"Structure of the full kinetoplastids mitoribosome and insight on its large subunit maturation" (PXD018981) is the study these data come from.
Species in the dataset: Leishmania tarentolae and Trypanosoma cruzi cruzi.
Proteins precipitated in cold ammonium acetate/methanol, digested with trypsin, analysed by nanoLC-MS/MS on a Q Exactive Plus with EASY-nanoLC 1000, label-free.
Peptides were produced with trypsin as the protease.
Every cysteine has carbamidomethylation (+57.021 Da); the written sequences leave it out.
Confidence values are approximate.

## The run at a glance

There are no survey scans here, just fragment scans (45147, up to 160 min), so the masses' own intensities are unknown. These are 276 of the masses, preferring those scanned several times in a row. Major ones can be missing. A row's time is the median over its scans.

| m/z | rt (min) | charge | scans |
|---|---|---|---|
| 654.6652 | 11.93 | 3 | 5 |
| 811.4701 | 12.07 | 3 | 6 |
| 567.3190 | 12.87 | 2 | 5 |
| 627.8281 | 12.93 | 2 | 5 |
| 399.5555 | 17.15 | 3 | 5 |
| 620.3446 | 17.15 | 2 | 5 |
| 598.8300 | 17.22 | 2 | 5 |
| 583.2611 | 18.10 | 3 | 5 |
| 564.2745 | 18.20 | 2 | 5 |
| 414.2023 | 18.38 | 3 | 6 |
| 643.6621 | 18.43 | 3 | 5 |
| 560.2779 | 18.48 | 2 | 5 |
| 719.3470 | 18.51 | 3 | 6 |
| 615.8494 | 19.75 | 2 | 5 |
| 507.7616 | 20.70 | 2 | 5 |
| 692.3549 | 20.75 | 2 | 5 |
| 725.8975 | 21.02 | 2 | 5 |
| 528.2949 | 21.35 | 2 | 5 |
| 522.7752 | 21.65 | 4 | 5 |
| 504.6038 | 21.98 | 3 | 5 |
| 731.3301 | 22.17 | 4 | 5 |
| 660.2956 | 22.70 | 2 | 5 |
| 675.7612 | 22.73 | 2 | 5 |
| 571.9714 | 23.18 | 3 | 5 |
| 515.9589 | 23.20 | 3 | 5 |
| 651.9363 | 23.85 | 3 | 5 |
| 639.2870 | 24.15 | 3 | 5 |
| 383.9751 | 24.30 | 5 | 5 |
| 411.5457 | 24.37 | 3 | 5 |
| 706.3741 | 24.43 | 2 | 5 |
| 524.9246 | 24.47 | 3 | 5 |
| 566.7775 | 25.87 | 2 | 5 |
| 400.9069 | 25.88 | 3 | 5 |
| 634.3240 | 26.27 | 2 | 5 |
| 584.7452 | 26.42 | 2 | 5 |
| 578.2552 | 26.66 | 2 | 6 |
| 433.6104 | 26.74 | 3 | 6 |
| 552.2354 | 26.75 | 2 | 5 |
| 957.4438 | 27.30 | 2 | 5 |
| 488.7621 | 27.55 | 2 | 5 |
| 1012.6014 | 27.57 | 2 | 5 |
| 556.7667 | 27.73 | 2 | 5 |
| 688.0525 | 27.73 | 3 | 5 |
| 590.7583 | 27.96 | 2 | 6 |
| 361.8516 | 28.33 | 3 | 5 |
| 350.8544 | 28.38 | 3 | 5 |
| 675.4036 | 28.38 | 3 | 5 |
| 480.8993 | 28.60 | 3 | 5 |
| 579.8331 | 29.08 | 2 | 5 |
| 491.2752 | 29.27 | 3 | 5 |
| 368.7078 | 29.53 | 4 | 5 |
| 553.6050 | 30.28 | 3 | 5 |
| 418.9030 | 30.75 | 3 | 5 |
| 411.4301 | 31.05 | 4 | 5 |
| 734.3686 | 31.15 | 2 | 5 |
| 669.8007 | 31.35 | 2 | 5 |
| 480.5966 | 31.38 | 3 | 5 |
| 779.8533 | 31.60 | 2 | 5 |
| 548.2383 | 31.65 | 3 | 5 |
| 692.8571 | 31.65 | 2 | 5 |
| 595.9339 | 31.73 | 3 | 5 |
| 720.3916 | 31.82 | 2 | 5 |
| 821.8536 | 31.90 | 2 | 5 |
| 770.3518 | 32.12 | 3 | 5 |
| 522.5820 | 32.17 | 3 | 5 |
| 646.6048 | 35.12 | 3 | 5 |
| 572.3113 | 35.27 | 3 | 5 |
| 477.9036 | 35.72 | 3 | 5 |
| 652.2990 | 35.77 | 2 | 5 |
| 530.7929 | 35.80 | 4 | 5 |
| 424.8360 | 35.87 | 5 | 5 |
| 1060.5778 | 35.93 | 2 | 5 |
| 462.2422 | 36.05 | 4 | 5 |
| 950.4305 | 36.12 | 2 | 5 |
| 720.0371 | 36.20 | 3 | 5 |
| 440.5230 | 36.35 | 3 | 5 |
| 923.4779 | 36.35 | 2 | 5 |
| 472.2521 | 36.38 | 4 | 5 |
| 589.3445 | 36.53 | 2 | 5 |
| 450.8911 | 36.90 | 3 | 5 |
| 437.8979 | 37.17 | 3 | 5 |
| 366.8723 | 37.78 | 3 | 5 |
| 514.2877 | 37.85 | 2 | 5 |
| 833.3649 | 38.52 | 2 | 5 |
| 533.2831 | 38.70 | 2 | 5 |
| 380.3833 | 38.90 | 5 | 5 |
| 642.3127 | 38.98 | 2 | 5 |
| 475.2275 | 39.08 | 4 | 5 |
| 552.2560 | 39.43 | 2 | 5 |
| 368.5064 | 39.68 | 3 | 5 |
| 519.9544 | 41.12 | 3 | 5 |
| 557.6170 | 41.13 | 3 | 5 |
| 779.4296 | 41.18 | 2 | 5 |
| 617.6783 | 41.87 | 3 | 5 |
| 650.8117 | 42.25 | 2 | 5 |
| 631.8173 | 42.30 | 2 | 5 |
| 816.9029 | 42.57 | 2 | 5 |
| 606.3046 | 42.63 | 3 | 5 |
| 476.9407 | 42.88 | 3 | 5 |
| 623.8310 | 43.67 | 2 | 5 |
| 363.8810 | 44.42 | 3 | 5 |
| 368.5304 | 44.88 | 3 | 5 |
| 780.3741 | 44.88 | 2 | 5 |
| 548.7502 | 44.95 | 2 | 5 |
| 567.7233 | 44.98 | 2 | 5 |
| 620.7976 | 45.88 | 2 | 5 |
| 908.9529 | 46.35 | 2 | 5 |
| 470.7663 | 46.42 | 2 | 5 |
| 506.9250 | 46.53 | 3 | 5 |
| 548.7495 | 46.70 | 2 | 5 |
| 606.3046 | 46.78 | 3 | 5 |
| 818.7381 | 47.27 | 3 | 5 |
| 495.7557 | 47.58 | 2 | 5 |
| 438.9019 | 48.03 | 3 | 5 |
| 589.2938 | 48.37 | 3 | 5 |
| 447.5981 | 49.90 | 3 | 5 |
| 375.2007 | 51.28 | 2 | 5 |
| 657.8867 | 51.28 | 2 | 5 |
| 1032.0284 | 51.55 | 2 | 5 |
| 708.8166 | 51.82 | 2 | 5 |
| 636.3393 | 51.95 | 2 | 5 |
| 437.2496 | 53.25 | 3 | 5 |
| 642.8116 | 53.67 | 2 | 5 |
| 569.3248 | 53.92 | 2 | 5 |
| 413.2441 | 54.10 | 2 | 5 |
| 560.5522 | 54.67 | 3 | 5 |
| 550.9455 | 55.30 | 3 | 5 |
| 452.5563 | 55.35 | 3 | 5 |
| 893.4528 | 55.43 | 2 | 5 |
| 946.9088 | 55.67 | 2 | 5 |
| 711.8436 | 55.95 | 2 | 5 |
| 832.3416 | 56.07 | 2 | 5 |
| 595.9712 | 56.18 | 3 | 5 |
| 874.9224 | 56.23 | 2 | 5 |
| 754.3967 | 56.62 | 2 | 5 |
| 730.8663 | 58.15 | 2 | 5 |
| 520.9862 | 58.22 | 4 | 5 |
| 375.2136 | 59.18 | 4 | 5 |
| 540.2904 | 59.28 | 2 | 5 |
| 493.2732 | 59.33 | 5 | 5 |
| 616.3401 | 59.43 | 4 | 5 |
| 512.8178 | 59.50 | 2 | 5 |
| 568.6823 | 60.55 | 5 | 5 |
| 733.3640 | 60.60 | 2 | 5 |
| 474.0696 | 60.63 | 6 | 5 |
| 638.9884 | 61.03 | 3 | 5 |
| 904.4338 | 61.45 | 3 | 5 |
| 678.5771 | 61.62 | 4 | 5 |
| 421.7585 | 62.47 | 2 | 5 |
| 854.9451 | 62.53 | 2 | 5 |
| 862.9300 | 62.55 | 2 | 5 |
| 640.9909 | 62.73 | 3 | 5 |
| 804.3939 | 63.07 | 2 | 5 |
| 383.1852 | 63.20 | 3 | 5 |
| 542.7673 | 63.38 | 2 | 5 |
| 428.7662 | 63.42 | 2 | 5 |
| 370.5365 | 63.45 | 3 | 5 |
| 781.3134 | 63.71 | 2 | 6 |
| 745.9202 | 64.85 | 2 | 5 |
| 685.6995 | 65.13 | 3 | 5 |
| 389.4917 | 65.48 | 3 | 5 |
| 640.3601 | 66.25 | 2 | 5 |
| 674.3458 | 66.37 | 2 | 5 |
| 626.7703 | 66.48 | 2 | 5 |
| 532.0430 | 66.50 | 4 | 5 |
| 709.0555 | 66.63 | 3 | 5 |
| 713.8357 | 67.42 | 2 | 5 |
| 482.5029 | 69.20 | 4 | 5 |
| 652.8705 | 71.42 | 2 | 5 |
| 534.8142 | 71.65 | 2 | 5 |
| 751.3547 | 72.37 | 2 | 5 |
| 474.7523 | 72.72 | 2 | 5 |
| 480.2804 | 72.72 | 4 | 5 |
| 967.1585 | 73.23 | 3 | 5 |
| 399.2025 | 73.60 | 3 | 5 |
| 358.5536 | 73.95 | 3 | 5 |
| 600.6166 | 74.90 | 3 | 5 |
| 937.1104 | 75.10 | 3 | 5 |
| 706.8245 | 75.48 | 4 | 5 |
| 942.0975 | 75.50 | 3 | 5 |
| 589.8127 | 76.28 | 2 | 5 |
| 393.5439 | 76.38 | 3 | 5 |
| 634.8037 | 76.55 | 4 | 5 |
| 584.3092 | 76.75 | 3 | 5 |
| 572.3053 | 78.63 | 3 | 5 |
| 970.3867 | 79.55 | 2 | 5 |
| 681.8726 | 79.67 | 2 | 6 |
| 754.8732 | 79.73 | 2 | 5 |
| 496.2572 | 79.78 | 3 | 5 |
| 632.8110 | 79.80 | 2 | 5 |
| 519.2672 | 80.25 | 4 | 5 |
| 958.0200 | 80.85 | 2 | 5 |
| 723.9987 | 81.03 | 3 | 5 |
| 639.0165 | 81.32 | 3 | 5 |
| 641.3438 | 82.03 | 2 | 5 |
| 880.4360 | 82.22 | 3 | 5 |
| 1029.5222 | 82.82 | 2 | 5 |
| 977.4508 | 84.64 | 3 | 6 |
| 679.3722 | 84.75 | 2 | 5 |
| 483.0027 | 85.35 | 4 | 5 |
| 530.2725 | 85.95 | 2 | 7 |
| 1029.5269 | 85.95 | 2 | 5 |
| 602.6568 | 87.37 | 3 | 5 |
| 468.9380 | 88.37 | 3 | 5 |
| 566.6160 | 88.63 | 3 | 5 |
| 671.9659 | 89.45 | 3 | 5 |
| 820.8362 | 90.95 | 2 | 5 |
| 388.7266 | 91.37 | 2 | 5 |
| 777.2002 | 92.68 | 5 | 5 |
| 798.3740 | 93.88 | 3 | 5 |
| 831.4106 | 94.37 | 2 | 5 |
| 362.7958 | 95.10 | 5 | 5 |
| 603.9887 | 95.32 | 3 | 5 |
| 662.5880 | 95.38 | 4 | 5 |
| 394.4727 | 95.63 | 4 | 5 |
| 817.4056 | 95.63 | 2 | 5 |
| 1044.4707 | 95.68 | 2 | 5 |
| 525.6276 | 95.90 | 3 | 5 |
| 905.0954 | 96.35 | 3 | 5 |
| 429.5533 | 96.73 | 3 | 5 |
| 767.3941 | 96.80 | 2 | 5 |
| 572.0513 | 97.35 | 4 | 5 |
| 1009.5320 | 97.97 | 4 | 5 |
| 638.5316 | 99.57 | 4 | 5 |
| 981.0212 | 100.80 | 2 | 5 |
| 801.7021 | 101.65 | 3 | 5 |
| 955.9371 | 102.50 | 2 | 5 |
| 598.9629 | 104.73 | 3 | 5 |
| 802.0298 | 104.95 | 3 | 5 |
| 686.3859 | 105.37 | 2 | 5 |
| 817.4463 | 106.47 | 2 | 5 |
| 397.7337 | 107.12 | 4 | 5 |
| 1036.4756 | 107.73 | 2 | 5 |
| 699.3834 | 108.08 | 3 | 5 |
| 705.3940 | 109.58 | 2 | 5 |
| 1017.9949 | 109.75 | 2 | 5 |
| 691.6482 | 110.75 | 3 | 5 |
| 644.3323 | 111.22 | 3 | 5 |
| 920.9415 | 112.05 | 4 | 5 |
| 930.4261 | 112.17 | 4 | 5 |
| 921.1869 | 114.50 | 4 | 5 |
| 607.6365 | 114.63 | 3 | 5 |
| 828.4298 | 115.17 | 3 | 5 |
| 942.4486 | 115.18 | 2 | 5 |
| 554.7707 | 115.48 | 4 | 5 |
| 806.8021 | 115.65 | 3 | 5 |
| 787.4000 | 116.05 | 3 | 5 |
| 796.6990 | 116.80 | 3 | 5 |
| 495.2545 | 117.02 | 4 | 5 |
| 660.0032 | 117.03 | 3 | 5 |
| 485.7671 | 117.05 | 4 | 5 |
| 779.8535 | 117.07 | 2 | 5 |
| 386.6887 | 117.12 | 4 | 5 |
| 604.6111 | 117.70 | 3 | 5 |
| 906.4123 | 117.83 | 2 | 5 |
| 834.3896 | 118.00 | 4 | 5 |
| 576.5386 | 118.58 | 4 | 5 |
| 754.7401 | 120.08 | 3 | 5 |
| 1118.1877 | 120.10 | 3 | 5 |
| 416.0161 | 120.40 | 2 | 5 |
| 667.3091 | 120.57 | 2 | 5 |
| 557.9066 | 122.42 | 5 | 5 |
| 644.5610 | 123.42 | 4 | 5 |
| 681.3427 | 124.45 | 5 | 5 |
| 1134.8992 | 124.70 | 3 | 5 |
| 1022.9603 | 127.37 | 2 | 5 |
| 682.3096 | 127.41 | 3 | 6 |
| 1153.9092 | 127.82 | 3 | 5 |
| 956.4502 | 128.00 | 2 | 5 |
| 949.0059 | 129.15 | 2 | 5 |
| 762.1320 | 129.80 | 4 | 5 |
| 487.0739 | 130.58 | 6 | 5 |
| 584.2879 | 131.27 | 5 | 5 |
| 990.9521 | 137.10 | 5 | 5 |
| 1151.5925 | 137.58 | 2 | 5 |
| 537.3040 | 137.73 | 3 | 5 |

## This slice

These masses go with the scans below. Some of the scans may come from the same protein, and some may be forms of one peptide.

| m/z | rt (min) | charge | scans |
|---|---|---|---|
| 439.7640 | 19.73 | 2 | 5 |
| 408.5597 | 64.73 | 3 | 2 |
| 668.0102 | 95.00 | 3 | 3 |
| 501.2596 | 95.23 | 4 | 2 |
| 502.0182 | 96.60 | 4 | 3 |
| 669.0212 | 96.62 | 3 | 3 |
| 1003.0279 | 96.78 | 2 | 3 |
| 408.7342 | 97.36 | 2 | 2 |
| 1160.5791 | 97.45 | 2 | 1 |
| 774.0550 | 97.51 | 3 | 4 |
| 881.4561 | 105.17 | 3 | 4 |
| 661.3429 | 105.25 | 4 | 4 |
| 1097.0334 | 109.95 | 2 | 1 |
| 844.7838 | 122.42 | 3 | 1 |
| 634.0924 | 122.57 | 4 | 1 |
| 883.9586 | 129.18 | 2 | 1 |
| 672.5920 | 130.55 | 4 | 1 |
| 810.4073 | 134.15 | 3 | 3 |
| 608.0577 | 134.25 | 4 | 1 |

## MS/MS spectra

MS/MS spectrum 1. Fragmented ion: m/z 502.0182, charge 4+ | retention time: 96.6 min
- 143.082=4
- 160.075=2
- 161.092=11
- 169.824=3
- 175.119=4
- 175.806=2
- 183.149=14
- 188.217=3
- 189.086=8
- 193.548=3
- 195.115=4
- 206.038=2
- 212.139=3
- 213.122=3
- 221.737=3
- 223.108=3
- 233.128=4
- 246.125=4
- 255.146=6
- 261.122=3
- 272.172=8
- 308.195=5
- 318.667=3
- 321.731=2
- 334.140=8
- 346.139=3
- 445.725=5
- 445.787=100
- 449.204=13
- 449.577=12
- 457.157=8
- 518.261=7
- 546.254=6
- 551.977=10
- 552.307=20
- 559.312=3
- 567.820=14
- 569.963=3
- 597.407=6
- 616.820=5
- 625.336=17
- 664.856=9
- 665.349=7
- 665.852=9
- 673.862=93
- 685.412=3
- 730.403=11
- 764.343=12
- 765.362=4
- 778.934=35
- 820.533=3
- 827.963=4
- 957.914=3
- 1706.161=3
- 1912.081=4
Fragment ions:
175.119  y1
272.172  y2
597.407  y5
445.787  y7++
567.820  y9++
625.336  y10++
673.862  y11++
449.577  y11+++
730.403  y12++
778.934  y13++
551.977  y14+++
189.086  b2
449.204  b4
546.254  b5
255.146  y2-NH3
559.312  y9-NH3++
616.820  y10-NH3++
664.856  y11-H2O++
665.349  y11-NH3++
334.140  b3-H2O
161.092  a2
518.261  a5
233.128  int(YP-CO)
261.122  int(YP)
308.195  int(PPL)
457.157  int(PDED)
665.852  y11-NH3++ 13C
Assignment: TSYPPLPDEDHRLLVPR
Probability: 99%
Runners-up: n/a
From: Phosphatidylethanolamine-binding protein (ECC02_003669, A0A7J6Y9Z4, Trypanosoma cruzi)

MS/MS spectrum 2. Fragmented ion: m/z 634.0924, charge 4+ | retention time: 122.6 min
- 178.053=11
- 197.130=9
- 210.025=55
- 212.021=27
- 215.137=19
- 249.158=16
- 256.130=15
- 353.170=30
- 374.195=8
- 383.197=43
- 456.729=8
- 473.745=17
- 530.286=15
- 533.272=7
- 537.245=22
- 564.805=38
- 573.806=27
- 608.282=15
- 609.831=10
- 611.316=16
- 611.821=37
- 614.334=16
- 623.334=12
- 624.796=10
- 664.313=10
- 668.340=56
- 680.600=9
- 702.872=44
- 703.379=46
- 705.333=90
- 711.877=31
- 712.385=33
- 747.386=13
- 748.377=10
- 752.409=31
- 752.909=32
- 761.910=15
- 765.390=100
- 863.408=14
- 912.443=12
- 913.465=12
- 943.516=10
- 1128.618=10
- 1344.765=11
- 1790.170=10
Fragment ions:
611.316  y5
668.340  y6
765.390  y7
383.197  y7++
912.443  y8
456.729  y8++
1128.618  y20++
564.805  y20++++
611.821  b10++
711.877  b12++
747.386  y7-H2O
748.377  y7-NH3
374.195  y7-H2O++
702.872  b12-H2O++
752.409  b13-H2O++
752.909  b13-NH3++
249.158  a2
256.130  int(PGT)
703.379  b12-H2O++ 13C
712.385  b12++ 13C
Assignment: YLPHVRQDVNLSVVFPGTYATR picked at isotope +1
Probability: 90%
Runners-up: n/a
From: Phosphatidylethanolamine-binding protein (ECC02_003669, A0A7J6Y9Z4, Trypanosoma cruzi)

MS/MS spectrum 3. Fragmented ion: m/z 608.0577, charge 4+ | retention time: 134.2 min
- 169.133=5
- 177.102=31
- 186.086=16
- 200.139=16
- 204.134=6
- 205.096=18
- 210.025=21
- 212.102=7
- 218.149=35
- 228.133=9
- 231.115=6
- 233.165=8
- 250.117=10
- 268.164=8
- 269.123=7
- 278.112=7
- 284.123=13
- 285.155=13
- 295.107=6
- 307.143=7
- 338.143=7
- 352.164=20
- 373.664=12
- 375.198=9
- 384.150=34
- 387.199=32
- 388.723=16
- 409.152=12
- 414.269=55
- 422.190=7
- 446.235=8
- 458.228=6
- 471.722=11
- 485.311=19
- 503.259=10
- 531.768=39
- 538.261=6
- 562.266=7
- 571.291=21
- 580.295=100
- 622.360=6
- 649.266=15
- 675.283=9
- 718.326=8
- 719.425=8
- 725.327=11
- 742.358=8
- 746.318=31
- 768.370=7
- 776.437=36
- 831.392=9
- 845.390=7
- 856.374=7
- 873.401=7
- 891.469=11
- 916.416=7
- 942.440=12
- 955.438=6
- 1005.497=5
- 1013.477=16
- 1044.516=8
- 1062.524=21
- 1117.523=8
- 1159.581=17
Fragment ions:
218.149  y2
414.269  y4
485.311  y5
622.360  y6
719.425  y7
776.437  y8
388.723  y8++
891.469  y9
446.235  y9++
1005.497  y11
503.259  y11++
1062.524  y12
531.768  y12++
1159.581  y13
580.295  y13++
387.199  y13+++
205.096  b2
352.164  b3
742.358  b6
873.401  b7
200.139  y2-H2O
562.266  b5-NH3
725.327  b6-NH3
856.374  b7-NH3
955.438  b8-NH3
177.102  a2
186.086  int(AN)
212.102  int(PGG)
228.133  int(LN)
231.115  int(MV)
250.117  int(NY-CO)
268.164  int(LPG)
269.123  int(PGGG)
278.112  int(NY)
285.155  int(VAN)
295.107  int(YM)
384.150  int(PGGGN[Deamidated])
409.152  int(NYM)
538.261  int(FLNY)
Assignment: GFFLNYMVANLPGGGN[Deamidated]GPHAPVAK
Probability: 99%
Runners-up: n/a
From: Phosphatidylethanolamine-binding protein (ECC02_003669, A0A7J6Y9Z4, Trypanosoma cruzi)

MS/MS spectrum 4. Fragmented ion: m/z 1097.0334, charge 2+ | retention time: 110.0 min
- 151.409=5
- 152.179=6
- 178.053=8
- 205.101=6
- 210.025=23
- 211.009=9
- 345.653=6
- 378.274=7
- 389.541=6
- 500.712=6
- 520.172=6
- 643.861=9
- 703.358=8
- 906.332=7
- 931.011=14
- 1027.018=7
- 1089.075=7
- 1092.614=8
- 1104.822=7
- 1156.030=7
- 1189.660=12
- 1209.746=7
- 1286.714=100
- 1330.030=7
Fragment ions:
1092.614  y10
1189.660  y11
1286.714  y12
643.861  y12++
520.172  b4
Assignment: CEETGESLPPPPPVSELTPR picked at isotope +1
Probability: 60%
Runners-up: n/a
From: Phosphatidylethanolamine-binding protein (ECC02_003669, A0A7J6Y9Z4, Trypanosoma cruzi), if the peptide is right

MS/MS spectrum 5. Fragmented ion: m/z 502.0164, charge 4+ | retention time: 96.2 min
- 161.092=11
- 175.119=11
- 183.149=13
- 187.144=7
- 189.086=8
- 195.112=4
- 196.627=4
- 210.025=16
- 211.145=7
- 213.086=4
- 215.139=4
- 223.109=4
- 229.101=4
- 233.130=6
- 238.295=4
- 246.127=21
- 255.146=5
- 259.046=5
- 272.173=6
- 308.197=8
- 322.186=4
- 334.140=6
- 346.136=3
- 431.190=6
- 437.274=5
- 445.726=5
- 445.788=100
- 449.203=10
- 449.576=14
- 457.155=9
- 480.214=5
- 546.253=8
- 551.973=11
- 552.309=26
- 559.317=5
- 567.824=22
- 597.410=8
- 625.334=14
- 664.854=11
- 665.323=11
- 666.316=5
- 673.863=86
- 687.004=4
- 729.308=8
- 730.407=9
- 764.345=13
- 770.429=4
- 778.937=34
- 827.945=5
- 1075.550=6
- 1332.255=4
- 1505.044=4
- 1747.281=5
Same precursor as scan 1 and at about the same time. Recurring here: that scan's y7++, y9++, y10++, y11++, y11+++, y12++, y13++ and y14+++.
Fragment ions:
175.119  y1
272.173  y2
597.410  y5
445.788  y7++
567.824  y9++
625.334  y10++
673.863  y11++
449.576  y11+++
730.407  y12++
778.937  y13++
551.973  y14+++
189.086  b2
449.203  b4
546.253  b5
255.146  y2-NH3
437.274  y7-NH3++
559.317  y9-NH3++
664.854  y11-H2O++
770.429  y13-NH3++
334.140  b3-H2O
431.190  b4-H2O
161.092  a2
183.149  int(PL-CO)
195.112  int(PP)
211.145  int(PL)
213.086  int(PD)
308.197  int(PPL)
457.155  int(PDED)
Assignment: TSYPPLPDEDHRLLVPR
Probability: 99%
Runners-up: n/a
From: Phosphatidylethanolamine-binding protein (ECC02_003669, A0A7J6Y9Z4, Trypanosoma cruzi)

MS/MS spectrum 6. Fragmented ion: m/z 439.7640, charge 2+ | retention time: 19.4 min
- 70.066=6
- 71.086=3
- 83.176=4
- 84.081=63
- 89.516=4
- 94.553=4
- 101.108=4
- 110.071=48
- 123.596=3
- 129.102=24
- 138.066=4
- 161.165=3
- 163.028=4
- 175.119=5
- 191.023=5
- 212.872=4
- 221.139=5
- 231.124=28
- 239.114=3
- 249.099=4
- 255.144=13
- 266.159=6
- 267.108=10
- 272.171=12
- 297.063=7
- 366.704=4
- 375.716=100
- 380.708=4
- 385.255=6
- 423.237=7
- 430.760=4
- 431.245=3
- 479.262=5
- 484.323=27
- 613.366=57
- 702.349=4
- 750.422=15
Fragment ions:
175.119  y1
272.171  y2
385.255  y3
484.323  y4
613.366  y5
750.422  y6
375.716  y6++
266.159  b2
255.144  y2-NH3
101.108  a1
430.760  precursor-H2O++
239.114  int(HE-CO)
249.099  int(HE-H2O)
267.108  int(HE)
479.262  int(HEVL)
70.066  immonium P
84.081  immonium K-NH3
110.071  immonium H
Assignment: KHEVLPR
Probability: 99%
Runners-up: n/a
From: Phosphatidylethanolamine-binding protein (ECC02_003669, A0A7J6Y9Z4, Trypanosoma cruzi)

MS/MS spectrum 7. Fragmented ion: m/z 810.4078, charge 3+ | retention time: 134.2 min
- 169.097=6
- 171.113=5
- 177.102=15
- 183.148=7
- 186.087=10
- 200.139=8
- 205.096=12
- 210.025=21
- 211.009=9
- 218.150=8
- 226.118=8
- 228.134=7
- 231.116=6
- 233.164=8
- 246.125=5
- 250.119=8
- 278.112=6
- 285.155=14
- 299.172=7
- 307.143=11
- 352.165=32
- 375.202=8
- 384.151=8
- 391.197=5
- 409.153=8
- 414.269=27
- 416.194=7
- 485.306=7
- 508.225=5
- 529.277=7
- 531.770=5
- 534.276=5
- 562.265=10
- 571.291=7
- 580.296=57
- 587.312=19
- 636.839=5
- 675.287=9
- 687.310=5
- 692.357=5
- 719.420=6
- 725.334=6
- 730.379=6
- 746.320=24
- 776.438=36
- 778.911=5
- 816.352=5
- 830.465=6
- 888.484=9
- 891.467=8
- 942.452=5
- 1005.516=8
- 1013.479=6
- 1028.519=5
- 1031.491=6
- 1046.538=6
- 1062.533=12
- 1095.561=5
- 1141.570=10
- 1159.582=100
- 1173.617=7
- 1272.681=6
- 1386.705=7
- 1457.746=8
The same neutral mass as scan 3, in a different charge state and at about the same time. Recurring here: scan 3's y7, y8, y9, y11, y12, y12++, y13 and y13++.
Fragment ions:
218.150  y2
414.269  y4
485.306  y5
719.420  y7
776.438  y8
891.467  y9
1005.516  y11
1062.533  y12
531.770  y12++
1159.582  y13
580.296  y13++
1272.681  y14
636.839  y14++
1386.705  y15
1457.746  y16
778.911  y17++
205.096  b2
352.165  b3
200.139  y2-H2O
562.265  b5-NH3
725.334  b6-NH3
177.102  a2
169.097  int(AP)
171.113  int(VA)
186.087  int(AN)
228.134  int(LN)
231.116  int(MV)
250.119  int(NY-CO)
278.112  int(NY)
285.155  int(VAN)
299.172  int(ANL)
375.202  int(FLN)
384.151  int(PGGGN[Deamidated])
391.197  int(LNY)
409.153  int(NYM)
416.194  int(MVAN)
508.225  int(NYMV)
Assignment: GFFLNYMVANLPGGGN[Deamidated]GPHAPVAK
Probability: 99%
Runners-up: n/a
From: Phosphatidylethanolamine-binding protein (ECC02_003669, A0A7J6Y9Z4, Trypanosoma cruzi)

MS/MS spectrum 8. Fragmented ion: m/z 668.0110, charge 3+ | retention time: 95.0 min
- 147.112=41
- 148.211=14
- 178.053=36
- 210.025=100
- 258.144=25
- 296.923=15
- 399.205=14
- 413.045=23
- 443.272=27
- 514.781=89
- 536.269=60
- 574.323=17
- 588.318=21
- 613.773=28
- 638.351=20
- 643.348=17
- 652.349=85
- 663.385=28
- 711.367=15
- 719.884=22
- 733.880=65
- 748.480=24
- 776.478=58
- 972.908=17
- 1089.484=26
Fragment ions:
147.112  y1
536.269  y4
1089.484  y8
613.773  y9++
663.385  b6
776.478  b7
514.781  b9++
588.318  b10++
652.349  b11++
733.880  b12++
258.144  y2-H2O
643.348  b11-H2O++
748.480  a7
Assignment: LPRPQALHDFQYPYEK
Probability: 99%
Runners-up: n/a
From: Phosphatidylethanolamine-binding protein (ECC02_003669, A0A7J6Y9Z4, Trypanosoma cruzi)

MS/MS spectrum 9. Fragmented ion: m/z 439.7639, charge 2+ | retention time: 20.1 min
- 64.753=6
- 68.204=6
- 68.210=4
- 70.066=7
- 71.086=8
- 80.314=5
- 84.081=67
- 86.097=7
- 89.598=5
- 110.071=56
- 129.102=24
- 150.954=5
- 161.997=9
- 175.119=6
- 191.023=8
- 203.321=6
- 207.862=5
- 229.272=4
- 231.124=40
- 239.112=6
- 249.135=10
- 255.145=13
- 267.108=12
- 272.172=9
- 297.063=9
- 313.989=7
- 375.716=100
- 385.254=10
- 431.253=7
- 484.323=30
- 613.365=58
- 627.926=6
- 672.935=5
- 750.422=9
Same precursor as scan 6. Shared peaks include that scan's y1, y2, y3, y4, y5, y6 and y6++.
Fragment ions:
175.119  y1
272.172  y2
385.254  y3
484.323  y4
613.365  y5
750.422  y6
375.716  y6++
255.145  y2-NH3
249.135  b2-NH3
431.253  precursor-NH3++
239.112  int(HE-CO)
267.108  int(HE)
70.066  immonium P
84.081  immonium K-NH3
86.097  immonium L/I
110.071  immonium H
Assignment: KHEVLPR
Probability: 99%
Runners-up: n/a
From: Phosphatidylethanolamine-binding protein (ECC02_003669, A0A7J6Y9Z4, Trypanosoma cruzi)

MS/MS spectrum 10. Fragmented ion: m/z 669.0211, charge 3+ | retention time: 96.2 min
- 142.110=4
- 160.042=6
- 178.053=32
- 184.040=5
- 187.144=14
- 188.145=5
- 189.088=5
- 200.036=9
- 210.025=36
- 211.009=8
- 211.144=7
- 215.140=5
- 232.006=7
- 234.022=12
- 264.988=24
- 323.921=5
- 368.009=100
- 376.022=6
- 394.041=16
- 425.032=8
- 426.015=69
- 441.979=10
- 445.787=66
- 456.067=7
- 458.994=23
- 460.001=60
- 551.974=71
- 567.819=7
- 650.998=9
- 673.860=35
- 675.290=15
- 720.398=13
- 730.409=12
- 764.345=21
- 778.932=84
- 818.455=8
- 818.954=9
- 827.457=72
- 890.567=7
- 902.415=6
The same neutral mass as scan 1, in a different charge state and at about the same time. The peaks in common include scan 1's b2, y7++, y9++, y11++, y12++, y13++ and y14+++.
Fragment ions:
890.567  y7
445.787  y7++
567.819  y9++
673.860  y11++
730.409  y12++
778.932  y13++
827.457  y14++
551.974  y14+++
189.088  b2
818.455  y14-H2O++
818.954  y14-NH3++
Assignment: TSYPPLPDEDHRLLVPR
Probability: 90%
Runners-up: n/a
From: Phosphatidylethanolamine-binding protein (ECC02_003669, A0A7J6Y9Z4, Trypanosoma cruzi)

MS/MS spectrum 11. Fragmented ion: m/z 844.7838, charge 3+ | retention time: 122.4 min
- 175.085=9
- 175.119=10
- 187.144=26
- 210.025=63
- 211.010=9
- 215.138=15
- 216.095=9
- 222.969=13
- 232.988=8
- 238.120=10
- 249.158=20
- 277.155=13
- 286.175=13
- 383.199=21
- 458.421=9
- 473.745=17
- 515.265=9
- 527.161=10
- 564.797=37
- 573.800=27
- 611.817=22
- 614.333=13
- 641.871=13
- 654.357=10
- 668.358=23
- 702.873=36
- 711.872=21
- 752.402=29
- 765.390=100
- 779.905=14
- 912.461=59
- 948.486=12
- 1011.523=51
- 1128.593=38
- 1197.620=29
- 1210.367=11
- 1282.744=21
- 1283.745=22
Fragment ions:
175.119  y1
765.390  y7
383.199  y7++
912.461  y8
1011.523  y9
1197.620  y11
1128.593  y20++
277.155  b2
611.817  b10++
668.358  b11++
711.872  b12++
702.873  b12-H2O++
752.402  b13-H2O++
249.158  a2
286.175  int(SVV)
Assignment: YLPHVRQDVNLSVVFPGTYATR
Probability: 90%
Runners-up: n/a
From: Phosphatidylethanolamine-binding protein (ECC02_003669, A0A7J6Y9Z4, Trypanosoma cruzi)

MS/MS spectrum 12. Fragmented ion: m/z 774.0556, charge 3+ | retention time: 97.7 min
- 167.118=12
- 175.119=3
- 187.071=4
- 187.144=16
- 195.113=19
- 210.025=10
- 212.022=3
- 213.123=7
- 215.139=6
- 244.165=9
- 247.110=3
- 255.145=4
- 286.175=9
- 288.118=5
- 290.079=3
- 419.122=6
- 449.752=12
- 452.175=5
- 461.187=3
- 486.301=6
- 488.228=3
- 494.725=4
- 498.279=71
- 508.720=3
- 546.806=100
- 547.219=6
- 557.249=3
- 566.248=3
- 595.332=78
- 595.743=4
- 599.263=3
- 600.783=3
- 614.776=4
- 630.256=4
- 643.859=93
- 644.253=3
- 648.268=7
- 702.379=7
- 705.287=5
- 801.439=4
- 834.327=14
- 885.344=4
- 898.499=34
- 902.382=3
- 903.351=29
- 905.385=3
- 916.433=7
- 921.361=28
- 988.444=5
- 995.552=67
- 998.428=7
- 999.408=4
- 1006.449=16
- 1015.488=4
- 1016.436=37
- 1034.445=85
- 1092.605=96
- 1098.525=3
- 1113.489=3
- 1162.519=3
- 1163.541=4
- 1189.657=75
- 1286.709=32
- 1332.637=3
Fragment ions:
175.119  y1
486.301  y4
702.379  y6
801.439  y7
898.499  y8
449.752  y8++
995.552  y9
498.279  y9++
1092.605  y10
546.806  y10++
1189.657  y11
595.332  y11++
1286.709  y12
643.859  y12++
547.219  b4
648.268  b5
705.287  b6
834.327  b7
921.361  b8
461.187  b8++
1034.445  b9
566.248  b10++
614.776  b11++
255.145  y2-NH3
630.256  b5-H2O
903.351  b8-H2O
452.175  b8-H2O++
1016.436  b9-H2O
508.720  b9-H2O++
1113.489  b10-H2O
557.249  b10-H2O++
1006.449  a9
167.118  int(PP-CO)
187.071  int(GE)
187.144  int(LT-CO)
195.113  int(PP)
215.139  int(LT)
288.118  int(ETG)
290.079  int(CE)
419.122  int(CEE)
Assignment: KCEETGESLPPPPPVSELTPR
Probability: 99%
Runners-up: n/a
From: Phosphatidylethanolamine-binding protein (ECC02_003669, A0A7J6Y9Z4, Trypanosoma cruzi)

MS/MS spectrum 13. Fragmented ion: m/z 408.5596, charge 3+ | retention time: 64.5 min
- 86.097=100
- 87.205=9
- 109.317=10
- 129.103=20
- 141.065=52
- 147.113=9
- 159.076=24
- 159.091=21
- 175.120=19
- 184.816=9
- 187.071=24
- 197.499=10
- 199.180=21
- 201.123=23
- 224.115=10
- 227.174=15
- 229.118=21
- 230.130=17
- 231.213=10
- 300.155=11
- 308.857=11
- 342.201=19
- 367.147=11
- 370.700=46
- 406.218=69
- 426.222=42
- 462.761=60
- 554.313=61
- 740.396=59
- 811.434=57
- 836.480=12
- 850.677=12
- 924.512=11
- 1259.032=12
Fragment ions:
175.120  y1
426.222  y3
554.313  y4
740.396  y5
370.700  y5++
811.434  y6
406.218  y6++
924.512  y7
462.761  y7++
187.071  b2
300.155  b3
159.076  a2
199.180  int(LL-CO)
201.123  int(DL-CO)
227.174  int(LL)
229.118  int(DL)
342.201  int(DLL)
86.097  immonium L/I
159.091  immonium W
Assignment: ADLLAWKNHR
Probability: 99%
Runners-up: n/a
From: Phosphatidylethanolamine-binding protein (ECC02_003669, A0A7J6Y9Z4, Trypanosoma cruzi)

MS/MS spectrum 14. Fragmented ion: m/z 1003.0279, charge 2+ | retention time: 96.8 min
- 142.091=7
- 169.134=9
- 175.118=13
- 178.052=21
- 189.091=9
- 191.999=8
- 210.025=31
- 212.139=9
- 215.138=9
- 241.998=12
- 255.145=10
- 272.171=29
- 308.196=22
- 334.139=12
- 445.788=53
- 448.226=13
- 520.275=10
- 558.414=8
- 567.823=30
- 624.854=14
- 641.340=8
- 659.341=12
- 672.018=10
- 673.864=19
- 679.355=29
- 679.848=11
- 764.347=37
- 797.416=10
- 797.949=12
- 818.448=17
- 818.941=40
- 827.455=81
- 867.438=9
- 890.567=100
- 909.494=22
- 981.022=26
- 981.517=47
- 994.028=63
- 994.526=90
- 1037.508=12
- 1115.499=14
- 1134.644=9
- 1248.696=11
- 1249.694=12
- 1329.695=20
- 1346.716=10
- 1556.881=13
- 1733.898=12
The same neutral mass as scan 10, in a different charge state. The peaks in common include scan 10's y7, y9++, y11++ and y14++.
Fragment ions:
175.118  y1
272.171  y2
890.567  y7
1134.644  y9
567.823  y9++
1346.716  y11
673.864  y11++
1556.881  y13
827.455  y14++
659.341  b6
1115.499  b10
1733.898  b15
867.438  b15++
255.145  y2-NH3
1329.695  y11-NH3
818.448  y14-H2O++
818.941  y14-NH3++
334.139  b3-H2O
641.340  b6-H2O
994.028  precursor-H2O++
994.526  precursor-NH3++
308.196  int(PPL)
520.275  int(PPLPD)
Assignment: TSYPPLPDEDHRLLVPR
Probability: 90%
Runners-up: n/a
From: Phosphatidylethanolamine-binding protein (ECC02_003669, A0A7J6Y9Z4, Trypanosoma cruzi)

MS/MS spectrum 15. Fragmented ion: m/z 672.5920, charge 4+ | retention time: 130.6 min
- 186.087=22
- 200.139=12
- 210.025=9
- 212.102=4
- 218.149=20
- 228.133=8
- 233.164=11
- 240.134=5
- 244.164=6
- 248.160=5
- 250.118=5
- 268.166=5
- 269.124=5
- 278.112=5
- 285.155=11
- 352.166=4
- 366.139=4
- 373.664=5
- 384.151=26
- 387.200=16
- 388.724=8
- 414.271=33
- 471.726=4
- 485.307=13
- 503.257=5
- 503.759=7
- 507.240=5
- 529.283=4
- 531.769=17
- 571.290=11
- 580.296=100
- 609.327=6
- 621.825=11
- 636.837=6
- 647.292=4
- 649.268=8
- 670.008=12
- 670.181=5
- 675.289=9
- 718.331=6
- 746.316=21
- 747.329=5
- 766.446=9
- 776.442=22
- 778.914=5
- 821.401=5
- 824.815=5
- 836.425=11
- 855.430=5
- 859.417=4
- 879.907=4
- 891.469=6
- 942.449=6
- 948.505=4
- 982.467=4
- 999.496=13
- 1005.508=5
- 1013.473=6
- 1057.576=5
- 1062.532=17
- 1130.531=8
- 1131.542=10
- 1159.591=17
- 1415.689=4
Fragment ions:
218.149  y2
414.271  y4
485.307  y5
776.442  y8
388.724  y8++
891.469  y9
1005.508  y11
503.257  y11++
1062.532  y12
531.769  y12++
1159.591  y13
580.296  y13++
387.200  y13+++
636.837  y14++
778.914  y17++
836.425  b7
999.496  b8
1130.531  b9
200.139  y2-H2O
240.134  b2-H2O
982.467  b8-NH3
186.087  int(AN)
212.102  int(PGG)
228.133  int(LN)
250.118  int(NY-CO)
268.166  int(LPG)
269.124  int(PGGG)
278.112  int(NY)
285.155  int(VAN)
352.166  int(GFF)
384.151  int(PGGGN[Deamidated])
503.759  y11++ 13C
1131.542  b9 13C
Assignment: EKGFFLNYMVANLPGGGN[Deamidated]GPHAPVAK picked at isotope +1
Probability: 90%
Runners-up: n/a
From: Phosphatidylethanolamine-binding protein (ECC02_003669, A0A7J6Y9Z4, Trypanosoma cruzi)

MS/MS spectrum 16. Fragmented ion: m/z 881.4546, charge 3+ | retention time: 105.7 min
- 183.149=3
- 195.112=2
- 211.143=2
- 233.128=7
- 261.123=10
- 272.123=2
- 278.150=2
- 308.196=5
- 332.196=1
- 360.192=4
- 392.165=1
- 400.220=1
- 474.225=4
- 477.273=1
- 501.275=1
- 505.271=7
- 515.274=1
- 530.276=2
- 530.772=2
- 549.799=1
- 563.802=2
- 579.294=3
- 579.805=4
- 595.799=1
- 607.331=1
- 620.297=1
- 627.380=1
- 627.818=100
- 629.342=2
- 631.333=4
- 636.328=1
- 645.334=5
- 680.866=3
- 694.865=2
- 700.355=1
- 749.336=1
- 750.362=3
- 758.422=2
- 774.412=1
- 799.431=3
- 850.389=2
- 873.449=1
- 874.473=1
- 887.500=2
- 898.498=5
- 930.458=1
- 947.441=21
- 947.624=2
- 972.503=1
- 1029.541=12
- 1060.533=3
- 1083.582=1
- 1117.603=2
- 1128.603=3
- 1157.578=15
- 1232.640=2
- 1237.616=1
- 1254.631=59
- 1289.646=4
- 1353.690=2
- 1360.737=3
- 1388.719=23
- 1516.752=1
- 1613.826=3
Fragment ions:
505.271  y5
620.297  y6
749.336  y7
850.389  y8
947.441  y9
474.225  y9++
1060.533  y10
530.772  y10++
1157.578  y11
579.294  y11++
1254.631  y12
627.818  y12++
1353.690  y13
1516.752  y14
1613.826  y15
272.123  b3
400.220  b4
700.355  b7
799.431  b8
898.498  b9
1029.541  b10
515.274  b10++
563.802  b11++
1289.646  b12
645.334  b12++
1388.719  b13
694.865  b13++
360.192  y3-NH3
1237.616  y12-NH3
750.362  y14-NH3++
636.328  b12-H2O++
183.149  int(PL-CO)
195.112  int(PP)
211.143  int(PL)
233.128  int(PY-CO)
261.123  int(PY)
308.196  int(PPL)
392.165  int(MPY)
Assignment: GVDKKGDVVMPYVPPLPTEDAGTTR
Probability: 99%
Runners-up: n/a
From: Phosphatidylethanolamine-binding protein (ECC02_003669, A0A7J6Y9Z4, Trypanosoma cruzi)

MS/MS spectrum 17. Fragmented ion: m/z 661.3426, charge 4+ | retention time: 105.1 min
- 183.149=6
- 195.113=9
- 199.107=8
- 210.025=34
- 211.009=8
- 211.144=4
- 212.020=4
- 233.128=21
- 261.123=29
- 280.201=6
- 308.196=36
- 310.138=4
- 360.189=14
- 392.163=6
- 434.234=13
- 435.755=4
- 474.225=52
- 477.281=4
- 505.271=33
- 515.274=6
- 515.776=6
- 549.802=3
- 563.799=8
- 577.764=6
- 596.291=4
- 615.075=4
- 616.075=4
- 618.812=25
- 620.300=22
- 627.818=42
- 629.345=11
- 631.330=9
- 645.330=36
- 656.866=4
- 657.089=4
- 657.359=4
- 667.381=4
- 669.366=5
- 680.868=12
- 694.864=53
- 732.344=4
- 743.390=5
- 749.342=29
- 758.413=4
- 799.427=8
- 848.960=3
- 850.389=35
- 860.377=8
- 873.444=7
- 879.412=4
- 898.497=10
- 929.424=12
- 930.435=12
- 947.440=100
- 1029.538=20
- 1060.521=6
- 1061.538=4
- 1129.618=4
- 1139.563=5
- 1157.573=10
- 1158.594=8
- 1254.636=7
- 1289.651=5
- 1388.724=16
Same neutral mass as scan 16, in a different charge state. Shared peaks include scan 16's y7, y8, y9, y9++, y10, y11, y12 and y12++.
Fragment ions:
434.234  y4
505.271  y5
620.300  y6
749.342  y7
850.389  y8
947.440  y9
474.225  y9++
1060.521  y10
1157.573  y11
1254.636  y12
627.818  y12++
799.427  b8
898.497  b9
1029.538  b10
515.274  b10++
563.799  b11++
1289.651  b12
645.330  b12++
1388.724  b13
694.864  b13++
743.390  b14++
360.189  y3-NH3
929.424  y9-H2O
1139.563  y11-H2O
618.812  y12-H2O++
657.089  precursor-NH3++++
183.149  int(PL-CO)
195.113  int(PP)
199.107  int(PT)
211.144  int(PL)
233.128  int(PY-CO)
261.123  int(PY)
308.196  int(PPL)
392.163  int(MPY)
667.381  int(PYVPPL)
515.776  b10++ 13C
930.435  y9-H2O 13C
Assignment: GVDKKGDVVMPYVPPLPTEDAGTTR
Probability: 99%
Runners-up: n/a
From: Phosphatidylethanolamine-binding protein (ECC02_003669, A0A7J6Y9Z4, Trypanosoma cruzi)

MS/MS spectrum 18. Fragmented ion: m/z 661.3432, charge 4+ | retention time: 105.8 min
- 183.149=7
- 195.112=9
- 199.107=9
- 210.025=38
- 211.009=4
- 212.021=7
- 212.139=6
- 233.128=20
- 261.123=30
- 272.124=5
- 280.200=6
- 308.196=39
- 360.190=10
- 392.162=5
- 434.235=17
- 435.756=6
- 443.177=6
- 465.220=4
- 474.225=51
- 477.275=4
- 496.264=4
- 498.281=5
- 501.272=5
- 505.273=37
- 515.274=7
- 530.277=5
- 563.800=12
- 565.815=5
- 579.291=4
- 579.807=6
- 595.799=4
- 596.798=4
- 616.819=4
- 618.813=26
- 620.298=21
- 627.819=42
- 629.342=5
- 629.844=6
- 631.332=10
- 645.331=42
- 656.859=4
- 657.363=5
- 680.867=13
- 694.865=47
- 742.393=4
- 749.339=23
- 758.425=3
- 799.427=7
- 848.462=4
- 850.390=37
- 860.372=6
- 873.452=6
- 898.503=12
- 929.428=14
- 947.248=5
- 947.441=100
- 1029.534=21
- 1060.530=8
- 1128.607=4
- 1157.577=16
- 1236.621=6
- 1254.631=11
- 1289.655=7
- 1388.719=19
The same neutral mass as scan 16, in a different charge state and at about the same time. The peaks in common include that scan's y8, y9, y9++, y10, y11, y11++, y12 and y12++.
Fragment ions:
434.235  y4
505.273  y5
620.298  y6
749.339  y7
850.390  y8
947.441  y9
474.225  y9++
1060.530  y10
1157.577  y11
579.291  y11++
1254.631  y12
627.819  y12++
272.124  b3
799.427  b8
898.503  b9
1029.534  b10
515.274  b10++
563.800  b11++
1289.655  b12
645.331  b12++
1388.719  b13
694.865  b13++
848.462  b16++
360.190  y3-NH3
929.428  y9-H2O
465.220  y9-H2O++
1236.621  y12-H2O
618.813  y12-H2O++
195.112  int(PP)
199.107  int(PT)
233.128  int(PY-CO)
261.123  int(PY)
308.196  int(PPL)
392.162  int(MPY)
443.177  int(PTED)
Assignment: GVDKKGDVVMPYVPPLPTEDAGTTR
Probability: 99%
Runners-up: n/a
From: Phosphatidylethanolamine-binding protein (ECC02_003669, A0A7J6Y9Z4, Trypanosoma cruzi)

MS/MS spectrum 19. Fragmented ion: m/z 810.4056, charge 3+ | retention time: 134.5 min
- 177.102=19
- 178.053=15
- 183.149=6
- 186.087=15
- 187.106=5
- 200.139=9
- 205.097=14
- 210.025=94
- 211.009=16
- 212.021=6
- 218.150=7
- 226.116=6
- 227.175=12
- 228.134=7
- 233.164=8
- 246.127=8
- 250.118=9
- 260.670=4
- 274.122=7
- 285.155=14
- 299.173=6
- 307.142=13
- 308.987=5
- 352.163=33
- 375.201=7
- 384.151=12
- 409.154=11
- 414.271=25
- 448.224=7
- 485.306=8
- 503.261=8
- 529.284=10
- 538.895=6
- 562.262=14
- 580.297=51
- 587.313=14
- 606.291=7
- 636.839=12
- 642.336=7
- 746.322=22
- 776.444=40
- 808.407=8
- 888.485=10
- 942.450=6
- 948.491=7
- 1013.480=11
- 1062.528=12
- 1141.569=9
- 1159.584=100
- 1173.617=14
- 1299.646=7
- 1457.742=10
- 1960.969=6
Same precursor as scan 7 and at about the same time. Shared peaks include that scan's y4, y5, y8, y12, y13, y13++, y14++ and y16.
Fragment ions:
218.150  y2
414.271  y4
485.306  y5
776.444  y8
948.491  y10
503.261  y11++
1062.528  y12
1159.584  y13
580.297  y13++
636.839  y14++
1457.742  y16
205.097  b2
352.163  b3
200.139  y2-H2O
562.262  b5-NH3
177.102  a2
186.087  int(AN)
228.134  int(LN)
285.155  int(VAN)
299.173  int(ANL)
375.201  int(FLN)
384.151  int(PGGGN[Deamidated])
409.154  int(NYM)
Assignment: GFFLNYMVANLPGGGN[Deamidated]GPHAPVAK
Probability: 98%
Runners-up: n/a
From: Phosphatidylethanolamine-binding protein (ECC02_003669, A0A7J6Y9Z4, Trypanosoma cruzi)

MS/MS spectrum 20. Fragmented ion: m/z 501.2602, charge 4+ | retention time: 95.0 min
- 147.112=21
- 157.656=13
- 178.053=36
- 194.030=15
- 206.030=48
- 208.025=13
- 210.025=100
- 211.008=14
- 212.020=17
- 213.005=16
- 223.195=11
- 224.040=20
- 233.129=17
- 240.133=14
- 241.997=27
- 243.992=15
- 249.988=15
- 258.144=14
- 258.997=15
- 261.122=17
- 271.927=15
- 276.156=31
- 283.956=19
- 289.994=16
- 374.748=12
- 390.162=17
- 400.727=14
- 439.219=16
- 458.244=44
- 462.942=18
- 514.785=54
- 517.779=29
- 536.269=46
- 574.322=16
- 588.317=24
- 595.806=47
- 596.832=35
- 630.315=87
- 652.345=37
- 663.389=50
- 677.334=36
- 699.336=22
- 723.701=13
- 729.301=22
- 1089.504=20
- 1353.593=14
Same neutral mass as scan 8, at another charge and at about the same time. Recurring here: that scan's b6, b9++, b10++, b11++, y1, y4 and y8.
Fragment ions:
147.112  y1
276.156  y2
439.219  y3
536.269  y4
699.336  y5
1089.504  y8
630.315  y15+++
663.389  b6
514.785  b9++
588.317  b10++
652.345  b11++
258.144  y2-H2O
390.162  int(PYE)
Assignment: LPRPQALHDFQYPYEK
Probability: 99%
Runners-up: n/a
From: Phosphatidylethanolamine-binding protein (ECC02_003669, A0A7J6Y9Z4, Trypanosoma cruzi)

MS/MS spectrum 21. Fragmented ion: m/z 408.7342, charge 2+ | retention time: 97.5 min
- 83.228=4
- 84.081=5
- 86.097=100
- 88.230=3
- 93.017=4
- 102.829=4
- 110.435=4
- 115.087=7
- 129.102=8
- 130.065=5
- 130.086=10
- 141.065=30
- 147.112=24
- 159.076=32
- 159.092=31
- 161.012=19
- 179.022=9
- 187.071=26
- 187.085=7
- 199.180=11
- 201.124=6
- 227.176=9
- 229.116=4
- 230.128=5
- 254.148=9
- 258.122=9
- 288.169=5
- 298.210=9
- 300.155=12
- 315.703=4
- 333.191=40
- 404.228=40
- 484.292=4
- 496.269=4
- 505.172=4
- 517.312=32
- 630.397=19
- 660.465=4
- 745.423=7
Against scan 13, the neutral mass is about 407.20 Da lighter. The peaks in common include scan 13's b2 and b3. Moved by the same mass: scan 13's y4 to 147.112 (y1 here), y5 to 333.191 (y2 here), y6 to 404.228 (y3 here), y7 to 517.312 (y4 here).
Fragment ions:
147.112  y1
333.191  y2
404.228  y3
517.312  y4
630.397  y5
315.703  y5++
745.423  y6
187.071  b2
300.155  b3
129.102  y1-H2O
130.086  y1-NH3
159.076  a2
199.180  int(LL-CO)
201.124  int(DL-CO)
227.176  int(LL)
229.116  int(DL)
230.128  int(AW-CO)
258.122  int(AW)
298.210  int(LLA)
484.292  int(LLAW)
84.081  immonium K-NH3
86.097  immonium L/I
159.092  immonium W
Assignment: ADLLAWK
Probability: 99%
Runners-up: n/a
From: Phosphatidylethanolamine-binding protein (ECC02_003669, A0A7J6Y9Z4, Trypanosoma cruzi)

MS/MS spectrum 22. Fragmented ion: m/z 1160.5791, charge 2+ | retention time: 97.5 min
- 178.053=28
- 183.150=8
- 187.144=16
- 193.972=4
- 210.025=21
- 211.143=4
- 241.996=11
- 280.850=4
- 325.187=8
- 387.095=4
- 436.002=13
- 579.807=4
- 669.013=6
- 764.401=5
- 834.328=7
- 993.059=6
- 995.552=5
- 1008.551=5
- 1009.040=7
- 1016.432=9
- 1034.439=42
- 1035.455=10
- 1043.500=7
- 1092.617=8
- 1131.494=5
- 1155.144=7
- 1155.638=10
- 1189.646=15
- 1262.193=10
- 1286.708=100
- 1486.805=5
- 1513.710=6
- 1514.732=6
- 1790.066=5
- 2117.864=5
The same neutral mass as scan 12, in a different charge state and at about the same time. Recurring here: that scan's b7, b9, y9, y10, y11 and y12.
Fragment ions:
995.552  y9
1092.617  y10
1189.646  y11
1286.708  y12
1486.805  y14
834.328  b7
1034.439  b9
1131.494  b10
1016.432  b9-H2O
183.150  int(LP-CO)
211.143  int(LP)
Assignment: KCEETGESLPPPPPVSELTPR
Probability: 90%
Runners-up: n/a
From: Phosphatidylethanolamine-binding protein (ECC02_003669, A0A7J6Y9Z4, Trypanosoma cruzi)

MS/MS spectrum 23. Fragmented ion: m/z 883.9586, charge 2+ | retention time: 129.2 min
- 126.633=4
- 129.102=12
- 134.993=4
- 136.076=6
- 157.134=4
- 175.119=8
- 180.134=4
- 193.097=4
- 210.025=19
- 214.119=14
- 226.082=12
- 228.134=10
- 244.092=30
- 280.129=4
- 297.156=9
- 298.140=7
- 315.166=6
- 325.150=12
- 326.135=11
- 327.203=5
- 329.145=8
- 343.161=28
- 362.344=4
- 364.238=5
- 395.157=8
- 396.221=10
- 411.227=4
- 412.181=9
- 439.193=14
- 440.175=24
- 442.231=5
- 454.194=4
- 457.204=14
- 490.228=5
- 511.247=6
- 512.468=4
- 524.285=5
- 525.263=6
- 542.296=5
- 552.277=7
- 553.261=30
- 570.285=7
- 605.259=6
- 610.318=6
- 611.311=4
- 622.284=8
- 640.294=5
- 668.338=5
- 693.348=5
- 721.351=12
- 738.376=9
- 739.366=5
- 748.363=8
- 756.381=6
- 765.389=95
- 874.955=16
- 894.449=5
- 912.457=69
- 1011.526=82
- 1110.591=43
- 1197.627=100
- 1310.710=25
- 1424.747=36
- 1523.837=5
Against scan 11, this peptide measures about 765.43 Da lighter. The peaks in common include scan 11's y1, y7, y8, y9 and y11.
Fragment ions:
175.119  y1
611.311  y5
668.338  y6
765.389  y7
912.457  y8
1011.526  y9
1110.591  y10
1197.627  y11
1310.710  y12
1424.747  y13
1523.837  y14
244.092  b2
343.161  b3
457.204  b4
570.285  b5
756.381  b7
748.363  y7-NH3
894.449  y8-H2O
226.082  b2-H2O
325.150  b3-H2O
326.135  b3-NH3
439.193  b4-H2O
440.175  b4-NH3
552.277  b5-H2O
553.261  b5-NH3
640.294  b6-NH3
738.376  b7-H2O
739.366  b7-NH3
315.166  a3
542.296  a5
874.955  precursor-H2O++
214.119  int(VN)
228.134  int(NL)
327.203  int(VNL)
329.145  int(DVN)
442.231  int(DVNL)
490.228  int(PGTYA)
136.076  immonium Y
Assignment: QDVNLSVVFPGTYATR
Probability: 99%
Runners-up: n/a
From: Phosphatidylethanolamine-binding protein (ECC02_003669, A0A7J6Y9Z4, Trypanosoma cruzi)

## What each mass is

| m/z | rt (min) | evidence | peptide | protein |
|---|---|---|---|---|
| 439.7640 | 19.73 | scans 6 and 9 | KHEVLPR | Phosphatidylethanolamine-binding protein (A0A7J6Y9Z4) |
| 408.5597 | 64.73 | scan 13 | ADLLAWKNHR | Phosphatidylethanolamine-binding protein (A0A7J6Y9Z4) |
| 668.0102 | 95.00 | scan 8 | LPRPQALHDFQYPYEK | Phosphatidylethanolamine-binding protein (A0A7J6Y9Z4) |
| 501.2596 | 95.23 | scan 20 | LPRPQALHDFQYPYEK | Phosphatidylethanolamine-binding protein (A0A7J6Y9Z4) |
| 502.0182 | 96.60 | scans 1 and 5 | TSYPPLPDEDHRLLVPR | Phosphatidylethanolamine-binding protein (A0A7J6Y9Z4) |
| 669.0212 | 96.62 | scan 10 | TSYPPLPDEDHRLLVPR | Phosphatidylethanolamine-binding protein (A0A7J6Y9Z4) |
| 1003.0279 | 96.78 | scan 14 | TSYPPLPDEDHRLLVPR | Phosphatidylethanolamine-binding protein (A0A7J6Y9Z4) |
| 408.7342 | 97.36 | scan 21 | ADLLAWK | Phosphatidylethanolamine-binding protein (A0A7J6Y9Z4) |
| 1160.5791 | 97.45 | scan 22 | KCEETGESLPPPPPVSELTPR | Phosphatidylethanolamine-binding protein (A0A7J6Y9Z4) |
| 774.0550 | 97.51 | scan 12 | KCEETGESLPPPPPVSELTPR | Phosphatidylethanolamine-binding protein (A0A7J6Y9Z4) |
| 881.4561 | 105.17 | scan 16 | GVDKKGDVVMPYVPPLPTEDAGTTR | Phosphatidylethanolamine-binding protein (A0A7J6Y9Z4) |
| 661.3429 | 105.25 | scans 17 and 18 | GVDKKGDVVMPYVPPLPTEDAGTTR | Phosphatidylethanolamine-binding protein (A0A7J6Y9Z4) |
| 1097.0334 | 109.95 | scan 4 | CEETGESLPPPPPVSELTPR picked at isotope +1 (uncertain) | Phosphatidylethanolamine-binding protein (A0A7J6Y9Z4), if the peptide is right |
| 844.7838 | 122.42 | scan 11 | YLPHVRQDVNLSVVFPGTYATR | Phosphatidylethanolamine-binding protein (A0A7J6Y9Z4) |
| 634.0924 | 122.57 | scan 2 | YLPHVRQDVNLSVVFPGTYATR picked at isotope +1 | Phosphatidylethanolamine-binding protein (A0A7J6Y9Z4) |
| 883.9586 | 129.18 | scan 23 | QDVNLSVVFPGTYATR | Phosphatidylethanolamine-binding protein (A0A7J6Y9Z4) |
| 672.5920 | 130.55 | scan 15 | EKGFFLNYMVANLPGGGN[Deamidated]GPHAPVAK picked at isotope +1 | Phosphatidylethanolamine-binding protein (A0A7J6Y9Z4) |
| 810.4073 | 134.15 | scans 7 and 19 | GFFLNYMVANLPGGGN[Deamidated]GPHAPVAK | Phosphatidylethanolamine-binding protein (A0A7J6Y9Z4) |
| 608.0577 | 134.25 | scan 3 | GFFLNYMVANLPGGGN[Deamidated]GPHAPVAK | Phosphatidylethanolamine-binding protein (A0A7J6Y9Z4) |

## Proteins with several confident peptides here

- Scans 1, 2, 3, 5, 6, 7, 8, 9, 10, 11, 12, 13, 14, 15, 16, 17, 18, 19, 20, 21, 22 and 23: 11 peptides of Phosphatidylethanolamine-binding protein (ECC02_003669, A0A7J6Y9Z4, Trypanosoma cruzi). These scans cover residues 60-75, 118-144, 153-181, 184-204, 269-294 and 302-326 of its 490 residues. Scan 4 may belong here too.